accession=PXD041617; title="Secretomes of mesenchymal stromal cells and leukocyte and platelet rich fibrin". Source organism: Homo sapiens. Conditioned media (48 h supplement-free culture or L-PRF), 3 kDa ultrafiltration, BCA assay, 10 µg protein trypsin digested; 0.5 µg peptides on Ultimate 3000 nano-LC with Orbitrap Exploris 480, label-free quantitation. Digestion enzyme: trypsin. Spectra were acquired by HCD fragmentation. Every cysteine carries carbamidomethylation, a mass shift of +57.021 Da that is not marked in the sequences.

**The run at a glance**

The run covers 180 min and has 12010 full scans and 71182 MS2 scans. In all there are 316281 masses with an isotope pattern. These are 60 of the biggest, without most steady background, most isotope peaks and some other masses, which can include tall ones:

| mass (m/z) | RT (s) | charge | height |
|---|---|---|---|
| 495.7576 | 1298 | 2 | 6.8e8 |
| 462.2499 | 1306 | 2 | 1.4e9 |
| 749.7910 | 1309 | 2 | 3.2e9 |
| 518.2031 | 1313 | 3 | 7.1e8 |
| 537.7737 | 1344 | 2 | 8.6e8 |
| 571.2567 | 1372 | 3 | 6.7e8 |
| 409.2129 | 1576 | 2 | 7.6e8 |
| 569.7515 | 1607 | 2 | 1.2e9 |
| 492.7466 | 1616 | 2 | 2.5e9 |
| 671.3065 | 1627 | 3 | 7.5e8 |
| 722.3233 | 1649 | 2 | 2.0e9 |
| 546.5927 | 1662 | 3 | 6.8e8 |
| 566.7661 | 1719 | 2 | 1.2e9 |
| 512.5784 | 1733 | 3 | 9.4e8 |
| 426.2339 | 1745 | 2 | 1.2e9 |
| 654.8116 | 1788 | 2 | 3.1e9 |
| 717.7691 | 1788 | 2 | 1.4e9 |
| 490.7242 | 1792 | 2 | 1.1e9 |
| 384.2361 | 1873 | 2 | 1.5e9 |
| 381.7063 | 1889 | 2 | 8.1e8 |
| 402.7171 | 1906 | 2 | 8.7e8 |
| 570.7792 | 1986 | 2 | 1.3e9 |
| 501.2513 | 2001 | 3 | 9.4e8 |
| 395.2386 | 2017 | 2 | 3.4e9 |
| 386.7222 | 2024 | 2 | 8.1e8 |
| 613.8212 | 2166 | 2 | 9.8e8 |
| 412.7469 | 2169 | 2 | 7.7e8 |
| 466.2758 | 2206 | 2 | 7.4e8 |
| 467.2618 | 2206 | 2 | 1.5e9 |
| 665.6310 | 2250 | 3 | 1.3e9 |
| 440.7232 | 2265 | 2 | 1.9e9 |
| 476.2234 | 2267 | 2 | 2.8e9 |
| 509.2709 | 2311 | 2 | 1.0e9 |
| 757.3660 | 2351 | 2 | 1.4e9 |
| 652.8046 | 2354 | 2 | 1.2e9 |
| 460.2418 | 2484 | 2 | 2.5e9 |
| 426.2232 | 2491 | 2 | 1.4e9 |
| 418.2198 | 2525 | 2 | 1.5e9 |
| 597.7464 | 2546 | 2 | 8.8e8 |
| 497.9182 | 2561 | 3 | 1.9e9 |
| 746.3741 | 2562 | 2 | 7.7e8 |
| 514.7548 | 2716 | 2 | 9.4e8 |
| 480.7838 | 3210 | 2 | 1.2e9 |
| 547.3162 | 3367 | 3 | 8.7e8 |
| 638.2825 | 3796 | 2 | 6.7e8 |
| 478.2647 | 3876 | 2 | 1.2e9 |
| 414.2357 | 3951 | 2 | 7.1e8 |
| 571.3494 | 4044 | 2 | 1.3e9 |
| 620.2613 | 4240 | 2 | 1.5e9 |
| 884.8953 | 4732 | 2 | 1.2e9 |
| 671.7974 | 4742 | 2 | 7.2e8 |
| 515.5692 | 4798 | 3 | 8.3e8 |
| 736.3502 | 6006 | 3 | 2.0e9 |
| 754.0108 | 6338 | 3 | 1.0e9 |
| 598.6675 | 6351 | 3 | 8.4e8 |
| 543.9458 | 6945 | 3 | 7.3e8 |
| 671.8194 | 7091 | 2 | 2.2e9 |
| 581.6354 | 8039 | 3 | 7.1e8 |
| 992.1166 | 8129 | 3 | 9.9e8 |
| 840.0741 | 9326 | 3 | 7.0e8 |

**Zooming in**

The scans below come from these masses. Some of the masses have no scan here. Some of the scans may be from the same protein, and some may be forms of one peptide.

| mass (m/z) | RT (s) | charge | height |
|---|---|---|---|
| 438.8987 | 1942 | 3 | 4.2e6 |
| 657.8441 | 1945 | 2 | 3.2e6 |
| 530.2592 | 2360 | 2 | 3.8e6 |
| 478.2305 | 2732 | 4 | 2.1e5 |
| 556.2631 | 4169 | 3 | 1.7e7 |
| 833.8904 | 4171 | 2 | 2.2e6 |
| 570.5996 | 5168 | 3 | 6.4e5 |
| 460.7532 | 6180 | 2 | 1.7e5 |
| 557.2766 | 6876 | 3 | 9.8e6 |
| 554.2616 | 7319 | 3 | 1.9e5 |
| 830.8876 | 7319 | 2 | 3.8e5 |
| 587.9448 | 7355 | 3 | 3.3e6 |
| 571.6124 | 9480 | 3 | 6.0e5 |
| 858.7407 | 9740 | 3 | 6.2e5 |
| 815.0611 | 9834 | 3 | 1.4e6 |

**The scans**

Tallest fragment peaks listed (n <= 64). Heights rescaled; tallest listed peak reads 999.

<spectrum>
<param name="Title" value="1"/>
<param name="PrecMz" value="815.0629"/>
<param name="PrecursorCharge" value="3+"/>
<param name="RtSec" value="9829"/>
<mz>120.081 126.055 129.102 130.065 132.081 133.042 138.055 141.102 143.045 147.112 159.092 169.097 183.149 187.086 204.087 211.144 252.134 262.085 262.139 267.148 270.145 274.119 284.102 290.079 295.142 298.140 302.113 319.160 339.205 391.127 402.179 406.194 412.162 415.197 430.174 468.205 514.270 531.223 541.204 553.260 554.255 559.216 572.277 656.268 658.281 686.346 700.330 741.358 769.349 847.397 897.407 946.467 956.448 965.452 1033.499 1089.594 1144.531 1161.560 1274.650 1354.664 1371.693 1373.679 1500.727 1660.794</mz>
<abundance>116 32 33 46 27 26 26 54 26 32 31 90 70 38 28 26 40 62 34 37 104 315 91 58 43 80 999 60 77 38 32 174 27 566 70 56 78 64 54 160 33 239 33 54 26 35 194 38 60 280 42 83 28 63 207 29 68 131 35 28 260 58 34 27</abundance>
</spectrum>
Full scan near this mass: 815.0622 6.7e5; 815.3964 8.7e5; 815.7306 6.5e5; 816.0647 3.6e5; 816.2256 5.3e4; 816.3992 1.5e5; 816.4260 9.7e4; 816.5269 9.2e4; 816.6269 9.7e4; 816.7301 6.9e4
Peptide candidates:
1) DWLVPATCEPIQSVFFFSGDK, confident, 99%
Ions assigned:
  120.081 imm F
  129.102 y1-H2O
  133.042 imm C(cam)
  141.102 int. PA-CO
  147.112 y1
  159.092 imm W
  169.097 int. PA
  183.149 int. PI-CO
  211.144 int. PI
  252.134 int. PAT-H2O
  262.085 int. TC
  262.139 y2
  267.148 int. FF-CO
  270.145 int. PAT
  274.119 a2
  284.102 b2-H2O
  290.079 int. CE
  295.142 int. FF
  302.113 b2
  319.160 y3
  339.205 int. PIQ
  391.127 int. TCE
  406.194 y4
  415.197 b3
  430.174 int. PATC
  514.270 b4
  553.260 y5
  559.216 int. PATCE
  572.277 y10-H2O++
  656.268 int. PATCEP
  686.346 y12++
  700.330 y6
  847.397 y7
  946.467 y8
  956.448 y17-H2O++
  965.452 y17++
  1033.499 y9
  1144.531 y10-NH3
  1161.560 y10
  1274.650 y11
  1354.664 y12-NH3
  1371.693 y12
  1500.727 y13

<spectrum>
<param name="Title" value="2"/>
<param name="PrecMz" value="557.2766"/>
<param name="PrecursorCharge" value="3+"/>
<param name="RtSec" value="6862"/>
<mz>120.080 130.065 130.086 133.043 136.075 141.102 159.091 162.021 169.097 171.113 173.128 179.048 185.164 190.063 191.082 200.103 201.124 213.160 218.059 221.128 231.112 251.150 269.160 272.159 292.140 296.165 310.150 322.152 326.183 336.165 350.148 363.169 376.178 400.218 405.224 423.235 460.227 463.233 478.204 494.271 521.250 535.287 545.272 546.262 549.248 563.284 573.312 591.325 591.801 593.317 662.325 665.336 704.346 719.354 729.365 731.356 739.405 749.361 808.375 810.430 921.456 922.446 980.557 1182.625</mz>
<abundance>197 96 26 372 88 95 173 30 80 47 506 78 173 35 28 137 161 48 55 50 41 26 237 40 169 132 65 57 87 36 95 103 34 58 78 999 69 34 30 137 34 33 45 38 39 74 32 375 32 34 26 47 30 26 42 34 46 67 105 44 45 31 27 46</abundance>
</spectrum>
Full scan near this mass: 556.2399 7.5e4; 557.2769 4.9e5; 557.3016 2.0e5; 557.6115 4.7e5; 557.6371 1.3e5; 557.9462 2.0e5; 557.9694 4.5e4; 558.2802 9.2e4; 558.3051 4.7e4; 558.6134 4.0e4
Peptide candidates:
1) SIAQYWLGCPAPGHL, confident, 99%
Ions assigned:
  133.043 imm C(cam)
  136.075 imm Y
  141.102 int. PA-CO
  159.091 imm W
  169.097 int. PA
  171.113 int. LG
  173.128 a2
  190.063 int. GC-CO
  200.103 int. AQ
  201.124 b2
  218.059 int. GC
  251.150 y2-H2O
  269.160 y2
  272.159 b3
  292.140 int. PGH
  296.165 y6++
  322.152 int. YW-CO
  326.183 y3
  350.148 int. YW
  363.169 int. AQY
  376.178 y7++
  400.218 b4
  405.224 y4-H2O
  423.235 y4
  460.227 int. PAPGH
  463.233 int. YWL
  478.204 int. QYW
  494.271 y5
  535.287 a5
  545.272 b5-H2O
  549.248 int. AQYW
  563.284 b5
  591.325 y6
  731.356 b6-H2O
  749.361 b6
  808.375 y8
  921.456 y9

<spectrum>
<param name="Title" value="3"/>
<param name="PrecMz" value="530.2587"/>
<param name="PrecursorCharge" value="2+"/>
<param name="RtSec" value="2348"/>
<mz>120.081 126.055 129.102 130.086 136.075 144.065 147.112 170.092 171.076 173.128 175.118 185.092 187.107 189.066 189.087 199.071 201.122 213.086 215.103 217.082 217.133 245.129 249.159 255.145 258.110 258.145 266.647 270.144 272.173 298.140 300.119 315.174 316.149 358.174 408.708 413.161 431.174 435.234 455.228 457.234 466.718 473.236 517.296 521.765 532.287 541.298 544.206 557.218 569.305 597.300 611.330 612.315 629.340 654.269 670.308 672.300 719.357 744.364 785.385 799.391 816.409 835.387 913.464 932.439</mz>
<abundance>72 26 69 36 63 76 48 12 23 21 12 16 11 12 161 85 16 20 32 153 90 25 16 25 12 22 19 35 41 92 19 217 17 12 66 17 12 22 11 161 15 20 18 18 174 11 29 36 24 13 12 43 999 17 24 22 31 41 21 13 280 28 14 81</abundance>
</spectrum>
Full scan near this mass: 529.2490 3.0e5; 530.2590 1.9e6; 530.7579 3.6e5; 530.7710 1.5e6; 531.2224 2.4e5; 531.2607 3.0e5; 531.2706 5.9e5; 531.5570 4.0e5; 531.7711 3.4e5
Peptide candidates:
1) DTVDPPYPR, confident, 99%
Ions assigned:
  136.075 imm Y
  173.128 int. TV-CO
  175.118 y1
  185.092 int. DP-CO
  187.107 int. VD-CO
  189.087 a2
  199.071 b2-H2O
  201.122 int. TV
  213.086 int. DP
  215.103 int. VD
  217.082 b2
  255.145 y2-NH3
  266.647 y4++
  272.173 y2
  298.140 b3-H2O
  315.174 y5++
  316.149 b3
  358.174 int. PPY
  413.161 b4-H2O
  431.174 b4
  435.234 y3
  455.228 int. PPYP
  532.287 y4
  612.315 y5-NH3
  629.340 y5
  744.364 y6

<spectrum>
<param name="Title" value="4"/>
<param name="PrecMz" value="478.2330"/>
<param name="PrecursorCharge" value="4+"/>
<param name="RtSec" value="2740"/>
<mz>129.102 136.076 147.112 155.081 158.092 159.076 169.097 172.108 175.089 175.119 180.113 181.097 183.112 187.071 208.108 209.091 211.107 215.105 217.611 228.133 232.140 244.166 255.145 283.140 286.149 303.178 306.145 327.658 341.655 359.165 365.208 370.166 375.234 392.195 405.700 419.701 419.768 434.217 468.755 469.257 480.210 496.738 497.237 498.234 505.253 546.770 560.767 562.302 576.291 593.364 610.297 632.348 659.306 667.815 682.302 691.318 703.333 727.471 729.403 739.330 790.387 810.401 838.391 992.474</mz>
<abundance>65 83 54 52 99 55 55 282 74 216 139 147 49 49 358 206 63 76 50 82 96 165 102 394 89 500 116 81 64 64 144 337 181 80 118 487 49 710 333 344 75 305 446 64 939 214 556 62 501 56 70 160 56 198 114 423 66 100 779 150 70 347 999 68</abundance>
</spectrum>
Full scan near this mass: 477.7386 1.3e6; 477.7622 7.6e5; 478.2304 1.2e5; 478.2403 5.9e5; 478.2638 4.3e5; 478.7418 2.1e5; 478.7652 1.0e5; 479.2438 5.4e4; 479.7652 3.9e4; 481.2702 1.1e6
Peptide candidates:
1) SRDWHGVPGQVDAAMAGR, confident, 99%
Ions assigned:
  155.081 int. PG
  158.092 y1-NH3
  159.076 int. DA-CO
  175.119 y1
  187.071 int. DA
  217.611 y4++
  228.133 int. QV
  232.140 y2
  283.140 int. PGQ
  286.149 y3-NH3
  303.178 y3
  341.655 b5++
  359.165 b3
  370.166 b6++
  419.701 b7++
  434.217 y4
  496.738 b9++
  497.237 int. PGQVD
  505.253 y5
  560.767 b10++
  576.291 y6
  610.297 b11++
  659.306 b12-NH3++
  667.815 b12++
  682.302 b5
  691.318 y7
  703.333 b13++
  739.330 b6
  790.387 y8
  810.401 a7
  838.391 b7
  992.474 b9

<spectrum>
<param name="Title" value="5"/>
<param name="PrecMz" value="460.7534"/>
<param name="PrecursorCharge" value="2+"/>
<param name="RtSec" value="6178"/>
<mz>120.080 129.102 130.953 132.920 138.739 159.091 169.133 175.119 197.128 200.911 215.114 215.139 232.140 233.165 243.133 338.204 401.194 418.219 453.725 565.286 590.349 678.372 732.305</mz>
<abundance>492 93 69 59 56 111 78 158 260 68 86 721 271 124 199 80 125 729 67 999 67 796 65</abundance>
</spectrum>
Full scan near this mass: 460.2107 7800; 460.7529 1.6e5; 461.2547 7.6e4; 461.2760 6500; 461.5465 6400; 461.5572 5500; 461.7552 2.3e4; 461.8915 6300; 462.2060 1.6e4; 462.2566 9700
Peptide candidates:
1) ELLFWGR, confident, 99%
Ions assigned:
  120.080 imm F
  159.091 imm W
  175.119 y1
  215.114 y2-NH3
  215.139 a2
  232.140 y2
  243.133 b2
  338.204 b3-H2O
  401.194 y3-NH3
  418.219 y3
  565.286 y4
  678.372 y5

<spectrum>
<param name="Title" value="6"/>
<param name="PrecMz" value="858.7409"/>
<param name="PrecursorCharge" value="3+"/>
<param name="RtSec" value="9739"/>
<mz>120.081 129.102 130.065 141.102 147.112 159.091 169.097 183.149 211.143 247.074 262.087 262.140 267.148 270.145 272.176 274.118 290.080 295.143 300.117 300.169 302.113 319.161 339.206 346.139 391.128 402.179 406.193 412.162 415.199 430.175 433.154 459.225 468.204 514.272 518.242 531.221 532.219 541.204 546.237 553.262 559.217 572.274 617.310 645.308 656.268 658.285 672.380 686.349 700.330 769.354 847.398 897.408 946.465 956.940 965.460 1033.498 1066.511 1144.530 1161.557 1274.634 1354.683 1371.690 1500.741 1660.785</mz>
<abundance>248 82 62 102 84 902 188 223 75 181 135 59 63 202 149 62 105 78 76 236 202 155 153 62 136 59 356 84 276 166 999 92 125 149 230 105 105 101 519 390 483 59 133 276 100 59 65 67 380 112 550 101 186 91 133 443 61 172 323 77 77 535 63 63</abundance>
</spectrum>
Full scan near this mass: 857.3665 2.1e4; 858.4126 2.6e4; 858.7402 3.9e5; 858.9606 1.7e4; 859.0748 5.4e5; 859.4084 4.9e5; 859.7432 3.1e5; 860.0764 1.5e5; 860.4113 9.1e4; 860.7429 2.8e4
Compared with scan 1, the neutral mass is about 131.03 Da heavier. Shared peaks include that scan's y8, y9, y10, y11, y12, y12++, y13 and y17++. Shifted by that mass: scan 1's b2 to 433.154 (b3 here), b3 to 546.237 (b4 here), b4 to 645.308 (b5 here).
Peptide candidates:
1) MDWLVPATCEPIQSVFFFSGDK, confident, 99%
Ions assigned:
  120.081 imm F
  129.102 y1-H2O
  141.102 int. PA-CO
  147.112 y1
  159.091 imm W
  169.097 int. PA
  183.149 int. PI-CO
  211.143 int. PI
  247.074 b2
  262.087 int. TC
  262.140 y2
  267.148 int. FF-CO
  270.145 int. PAT
  272.176 int. WL-CO
  274.118 int. DW-CO
  290.080 int. CE
  295.143 int. FF
  300.169 int. WL
  302.113 int. DW
  319.161 y3
  391.128 int. TCE
  406.193 y4
  415.199 y7-H2O++
  430.175 int. PATC
  433.154 b3
  518.242 a4
  546.237 b4
  553.262 y5
  559.217 int. PATCE
  572.274 y10-H2O++
  617.310 a5
  645.308 b5
  656.268 int. PATCEP
  686.349 y12++
  700.330 y6
  847.398 y7
  946.465 y8
  956.940 y17-NH3++
  965.460 y17++
  1033.498 y9
  1144.530 y10-NH3
  1161.557 y10
  1274.634 y11
  1371.690 y12
  1500.741 y13
  1660.785 y14

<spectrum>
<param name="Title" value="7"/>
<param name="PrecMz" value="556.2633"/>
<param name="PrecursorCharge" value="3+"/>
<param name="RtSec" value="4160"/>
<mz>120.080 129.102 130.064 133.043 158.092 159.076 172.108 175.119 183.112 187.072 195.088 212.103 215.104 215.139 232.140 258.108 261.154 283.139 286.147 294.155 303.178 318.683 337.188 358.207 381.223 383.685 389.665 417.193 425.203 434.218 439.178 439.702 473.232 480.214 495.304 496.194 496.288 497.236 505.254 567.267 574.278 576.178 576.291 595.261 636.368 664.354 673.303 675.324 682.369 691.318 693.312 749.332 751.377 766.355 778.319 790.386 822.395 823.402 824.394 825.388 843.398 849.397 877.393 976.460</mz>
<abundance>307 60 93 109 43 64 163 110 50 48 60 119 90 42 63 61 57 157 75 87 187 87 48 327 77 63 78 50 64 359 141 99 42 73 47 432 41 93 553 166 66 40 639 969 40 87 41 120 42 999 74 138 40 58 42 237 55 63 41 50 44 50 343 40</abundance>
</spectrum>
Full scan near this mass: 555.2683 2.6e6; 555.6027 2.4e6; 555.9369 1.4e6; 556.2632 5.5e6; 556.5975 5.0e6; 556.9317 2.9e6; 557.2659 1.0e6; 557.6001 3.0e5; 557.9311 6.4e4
Compared with scan 4, the neutral mass is about 243.13 Da lighter. Recurring here: scan 4's y1, y2, y3, y4, y5, y6, y7 and y8. Shifted by that mass: scan 4's b6 to 496.194 (b4 here), b7 to 595.261 (b5 here), b9 to 749.332 (b7 here).
Peptide candidates:
1) DWHGVPGQVDAAMAGR, confident, 99%
Ions assigned:
  158.092 y1-NH3
  159.076 int. DA-CO
  175.119 y1
  187.072 int. DA
  195.088 int. HG
  215.104 int. VD
  232.140 y2
  258.108 int. DAA
  283.139 int. PGQ
  286.147 y3-NH3
  294.155 int. HGV
  303.178 y3
  417.193 y4-NH3
  434.218 y4
  496.194 b4
  497.236 int. PGQVD
  505.254 y5
  567.267 a5
  576.291 y6
  595.261 b5
  673.303 y7-H2O
  691.318 y7
  749.332 b7
  790.386 y8
  849.397 a8
  877.393 b8
  976.460 b9
Probably mixed in: ELRPWCFTTDPNK (3+, m/z 555.27): y2 261.154, y3 358.207, y4 473.232, b4 496.288, y5 574.278, b5 682.369, y7 822.395

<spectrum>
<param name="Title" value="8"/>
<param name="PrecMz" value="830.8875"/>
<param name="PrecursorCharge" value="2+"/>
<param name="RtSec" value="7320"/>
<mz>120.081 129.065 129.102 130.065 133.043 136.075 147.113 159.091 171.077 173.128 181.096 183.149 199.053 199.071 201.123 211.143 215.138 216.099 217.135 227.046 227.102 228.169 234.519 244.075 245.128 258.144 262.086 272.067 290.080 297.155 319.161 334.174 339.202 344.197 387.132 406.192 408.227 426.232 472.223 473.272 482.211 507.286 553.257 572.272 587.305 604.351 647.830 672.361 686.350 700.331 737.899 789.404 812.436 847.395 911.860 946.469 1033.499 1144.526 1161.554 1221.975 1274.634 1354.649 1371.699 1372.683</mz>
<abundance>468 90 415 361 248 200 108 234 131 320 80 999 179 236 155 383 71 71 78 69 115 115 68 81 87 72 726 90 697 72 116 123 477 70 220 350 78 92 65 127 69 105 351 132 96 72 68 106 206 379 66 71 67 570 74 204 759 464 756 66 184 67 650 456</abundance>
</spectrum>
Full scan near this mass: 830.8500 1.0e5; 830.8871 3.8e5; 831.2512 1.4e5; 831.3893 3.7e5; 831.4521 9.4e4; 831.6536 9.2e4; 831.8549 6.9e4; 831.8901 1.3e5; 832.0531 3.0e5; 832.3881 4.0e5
Compared with scan 1, this peptide measures about 782.41 Da lighter. Recurring here: scan 1's y6, y7, y8, y9, y10, y11, y12 and y12++.
Peptide candidates:
1) CEPIQSVFFFSGDK, confident, 99%
Ions assigned:
  120.081 imm F
  129.102 y1-H2O
  133.043 a1
  147.113 y1
  183.149 int. PI-CO
  211.143 int. PI
  216.099 int. QS
  227.102 int. EP
  262.086 a2
  272.067 b2-H2O
  290.080 b2
  319.161 y3
  334.174 int. SVF
  339.202 int. PIQ
  387.132 b3
  406.192 y4
  426.232 int. PIQS
  482.211 b4-H2O
  553.257 y5
  572.272 y10-H2O++
  686.350 y12++
  700.331 y6
  847.395 y7
  946.469 y8
  1033.499 y9
  1144.526 y10-NH3
  1161.554 y10
  1274.634 y11
  1354.649 y12-NH3
  1371.699 y12

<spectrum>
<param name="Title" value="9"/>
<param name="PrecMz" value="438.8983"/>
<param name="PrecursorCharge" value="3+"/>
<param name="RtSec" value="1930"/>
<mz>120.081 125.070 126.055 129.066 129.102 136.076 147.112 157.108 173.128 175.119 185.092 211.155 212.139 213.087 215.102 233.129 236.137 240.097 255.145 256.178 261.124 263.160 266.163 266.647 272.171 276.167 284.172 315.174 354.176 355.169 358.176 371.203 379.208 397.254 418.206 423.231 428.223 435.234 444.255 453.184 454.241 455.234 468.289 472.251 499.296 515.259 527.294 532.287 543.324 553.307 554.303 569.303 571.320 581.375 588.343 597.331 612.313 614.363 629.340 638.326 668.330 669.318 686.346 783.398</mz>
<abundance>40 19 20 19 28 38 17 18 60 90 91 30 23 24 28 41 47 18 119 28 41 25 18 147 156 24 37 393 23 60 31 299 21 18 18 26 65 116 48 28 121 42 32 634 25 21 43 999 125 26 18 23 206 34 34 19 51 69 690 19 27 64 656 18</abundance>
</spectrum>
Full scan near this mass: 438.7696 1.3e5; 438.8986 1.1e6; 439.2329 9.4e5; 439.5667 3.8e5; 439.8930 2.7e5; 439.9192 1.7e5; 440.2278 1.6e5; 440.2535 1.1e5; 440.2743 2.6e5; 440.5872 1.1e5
Against scan 3, this peptide measures about 255.17 Da heavier. Recurring here: that scan's y1, y2, y3, y4, y4++, y5 and y5++. Moved by the same mass: scan 3's b2 to 472.251 (b4 here), b3 to 571.320 (b5 here), b4 to 686.346 (b6 here).
Peptide candidates:
1) RVDTVDPPYPR, confident, 99%
Ions assigned:
  120.081 b2-NH3++
  136.076 imm Y
  157.108 y1-H2O
  175.119 y1
  185.092 int. DP-CO
  213.087 int. DP
  215.102 int. VD
  233.129 int. PY-CO
  255.145 y2-NH3
  256.178 b2
  261.124 int. PY
  266.647 y4++
  272.171 y2
  315.174 y5++
  354.176 b3-NH3
  358.176 int. PPY
  371.203 b3
  418.206 y3-NH3
  435.234 y3
  444.255 a4
  454.241 b4-H2O
  472.251 b4
  515.259 y4-NH3
  532.287 y4
  543.324 a5
  553.307 b5-H2O
  571.320 b5
  612.313 y5-NH3
  629.340 y5
  668.330 b6-H2O
  669.318 b6-NH3
  686.346 b6
  783.398 b7

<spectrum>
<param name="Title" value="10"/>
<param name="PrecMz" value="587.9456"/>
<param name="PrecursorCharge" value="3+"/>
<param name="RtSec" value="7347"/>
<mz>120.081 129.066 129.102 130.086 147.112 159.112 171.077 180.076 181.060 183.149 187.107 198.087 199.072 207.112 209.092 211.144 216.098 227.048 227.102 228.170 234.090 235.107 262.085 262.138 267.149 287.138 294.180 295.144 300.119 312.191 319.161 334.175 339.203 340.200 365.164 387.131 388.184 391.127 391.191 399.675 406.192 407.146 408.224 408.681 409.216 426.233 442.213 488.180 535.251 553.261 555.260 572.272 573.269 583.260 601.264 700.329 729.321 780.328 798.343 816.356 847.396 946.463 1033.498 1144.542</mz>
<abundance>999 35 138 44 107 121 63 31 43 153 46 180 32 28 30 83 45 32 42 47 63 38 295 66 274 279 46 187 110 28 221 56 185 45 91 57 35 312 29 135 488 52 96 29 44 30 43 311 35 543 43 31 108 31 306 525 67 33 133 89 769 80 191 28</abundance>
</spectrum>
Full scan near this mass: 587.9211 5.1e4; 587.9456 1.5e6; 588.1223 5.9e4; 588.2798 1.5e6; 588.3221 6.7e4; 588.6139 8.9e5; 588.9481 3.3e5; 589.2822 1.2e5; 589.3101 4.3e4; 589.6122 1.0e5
Relative to scan 8, this peptide measures about 101.05 Da heavier. Recurring here: that scan's y1, y3, y4, y5, y6, y7, y8 and y9. Moved by the same mass: that scan's b2 to 391.127 (b3 here), b3 to 488.180 (b4 here).
Peptide candidates:
1) TCEPIQSVFFFSGDK, confident, 99%
Ions assigned:
  120.081 imm F
  129.102 y1-H2O
  130.086 y1-NH3
  147.112 y1
  159.112 int. SV-CO
  183.149 int. PI-CO
  187.107 int. SV
  198.087 int. QS-H2O
  207.112 int. FS-CO
  209.092 int. EP-H2O
  211.144 int. PI
  216.098 int. QS
  227.102 int. EP
  234.090 a2
  235.107 int. FS
  262.085 b2
  262.138 y2
  267.149 int. FF-CO
  295.144 int. FF
  319.161 y3
  334.175 int. SVF
  339.203 int. PIQ
  387.131 int. CEP
  388.184 y4-H2O
  391.127 b3
  406.192 y4
  426.233 int. PIQS
  442.213 int. FFF
  488.180 b4
  535.251 y5-H2O
  553.261 y5
  572.272 y10-H2O++
  573.269 a5
  601.264 b5
  700.329 y6
  729.321 b6
  798.343 b7-H2O
  816.356 b7
  847.396 y7
  946.463 y8
  1033.498 y9

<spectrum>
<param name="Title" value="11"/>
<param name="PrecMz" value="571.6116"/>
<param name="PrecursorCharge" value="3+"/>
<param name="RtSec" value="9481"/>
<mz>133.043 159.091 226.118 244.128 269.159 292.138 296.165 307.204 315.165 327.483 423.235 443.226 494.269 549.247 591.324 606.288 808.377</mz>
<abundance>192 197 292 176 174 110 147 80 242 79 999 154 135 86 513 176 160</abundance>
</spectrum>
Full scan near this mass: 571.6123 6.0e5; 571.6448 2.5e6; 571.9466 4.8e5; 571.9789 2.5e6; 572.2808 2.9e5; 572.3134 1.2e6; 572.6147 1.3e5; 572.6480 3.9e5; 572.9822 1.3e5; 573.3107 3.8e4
Compared with scan 2, the neutral mass is about 43.00 Da heavier. Shared peaks include scan 2's y2, y4, y5, y6, y6++ and y8. Shifted by that mass: that scan's b2 to 244.128, b3 to 315.165, b4 to 443.226, b5 to 606.288.
Peptide candidates:
1) [Carbamyl]-SIAQYWLGCPAPGHL, fairly confident, 90%
Ions assigned:
  133.043 imm C(cam)
  159.091 imm W
  226.118 b2-H2O
  244.128 b2
  269.159 y2
  292.138 int. PGH
  296.165 y6++
  315.165 b3
  423.235 y4
  443.226 b4
  494.269 y5
  549.247 int. AQYW
  591.324 y6
  606.288 b5
  808.377 y8

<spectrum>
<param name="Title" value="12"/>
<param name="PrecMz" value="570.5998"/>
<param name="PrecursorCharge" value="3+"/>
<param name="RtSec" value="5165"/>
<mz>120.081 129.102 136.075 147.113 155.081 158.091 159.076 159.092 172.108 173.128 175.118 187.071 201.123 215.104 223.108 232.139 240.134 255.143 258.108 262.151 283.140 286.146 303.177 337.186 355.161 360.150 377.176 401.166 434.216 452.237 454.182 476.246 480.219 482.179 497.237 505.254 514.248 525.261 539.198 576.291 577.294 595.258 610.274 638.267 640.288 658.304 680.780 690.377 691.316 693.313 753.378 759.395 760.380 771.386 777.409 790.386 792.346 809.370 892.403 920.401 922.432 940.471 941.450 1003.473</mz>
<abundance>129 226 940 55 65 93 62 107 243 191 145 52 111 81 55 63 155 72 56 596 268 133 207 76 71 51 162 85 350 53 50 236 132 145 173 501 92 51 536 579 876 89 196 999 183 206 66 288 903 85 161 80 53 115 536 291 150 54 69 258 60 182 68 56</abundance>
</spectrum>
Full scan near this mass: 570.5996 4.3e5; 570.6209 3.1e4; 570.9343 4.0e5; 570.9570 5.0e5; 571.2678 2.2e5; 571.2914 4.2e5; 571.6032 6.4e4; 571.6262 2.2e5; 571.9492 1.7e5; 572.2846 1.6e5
Relative to scan 7, this peptide measures about 43.01 Da heavier. Shared peaks include scan 7's y1, y2, y3, y4, y5, y6, y7 and y8. Moved by the same mass: scan 7's b4 to 539.198, b5 to 638.267, b7 to 792.346, b8 to 920.401.
Peptide candidates:
1) [Carbamyl]-DWHGVPGQVDAAMAGR, fairly confident, 85%
Ions assigned:
  155.081 int. PG
  158.091 y1-NH3
  159.076 int. DA-CO
  159.092 imm W
  175.118 y1
  187.071 int. DA
  215.104 int. VD
  232.139 y2
  258.108 int. DAA
  283.140 int. PGQ
  303.177 y3
  434.216 y4
  454.182 a3
  482.179 b3
  497.237 int. PGQVD
  505.254 y5
  539.198 b4
  576.291 y6
  577.294 y12-H2O++
  610.274 a5
  638.267 b5
  691.316 y7
  790.386 y8
  792.346 b7
  892.403 a8
  920.401 b8

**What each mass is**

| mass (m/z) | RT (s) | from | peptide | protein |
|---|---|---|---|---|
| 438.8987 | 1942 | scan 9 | RVDTVDPPYPR | VTN |
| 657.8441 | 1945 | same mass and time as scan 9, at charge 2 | RVDTVDPPYPR | VTN |
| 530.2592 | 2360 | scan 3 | DTVDPPYPR | VTN |
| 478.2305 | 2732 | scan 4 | SRDWHGVPGQVDAAMAGR | VTN |
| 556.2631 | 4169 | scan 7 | DWHGVPGQVDAAMAGR | VTN |
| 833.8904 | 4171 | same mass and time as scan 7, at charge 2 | DWHGVPGQVDAAMAGR | VTN |
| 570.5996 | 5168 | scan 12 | [Carbamyl]-DWHGVPGQVDAAMAGR | VTN |
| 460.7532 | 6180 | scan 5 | ELLFWGR | VTN |
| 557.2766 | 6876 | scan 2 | SIAQYWLGCPAPGHL | VTN |
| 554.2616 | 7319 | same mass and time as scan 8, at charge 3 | CEPIQSVFFFSGDK | VTN |
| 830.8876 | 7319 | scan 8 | CEPIQSVFFFSGDK | VTN |
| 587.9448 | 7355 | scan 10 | TCEPIQSVFFFSGDK | VTN |
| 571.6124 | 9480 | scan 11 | [Carbamyl]-SIAQYWLGCPAPGHL | VTN |
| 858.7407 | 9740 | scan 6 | MDWLVPATCEPIQSVFFFSGDK | VTN |
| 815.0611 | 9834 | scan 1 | DWLVPATCEPIQSVFFFSGDK | VTN |

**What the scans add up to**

- Scans 1, 2, 3, 4, 5, 6, 7, 8, 9, 10, 11 and 12: 10 peptides of Vitronectin (VTN, P04004). These scans cover residues 318-324, 336-353, 422-443 and 453-478 of its 478 residues.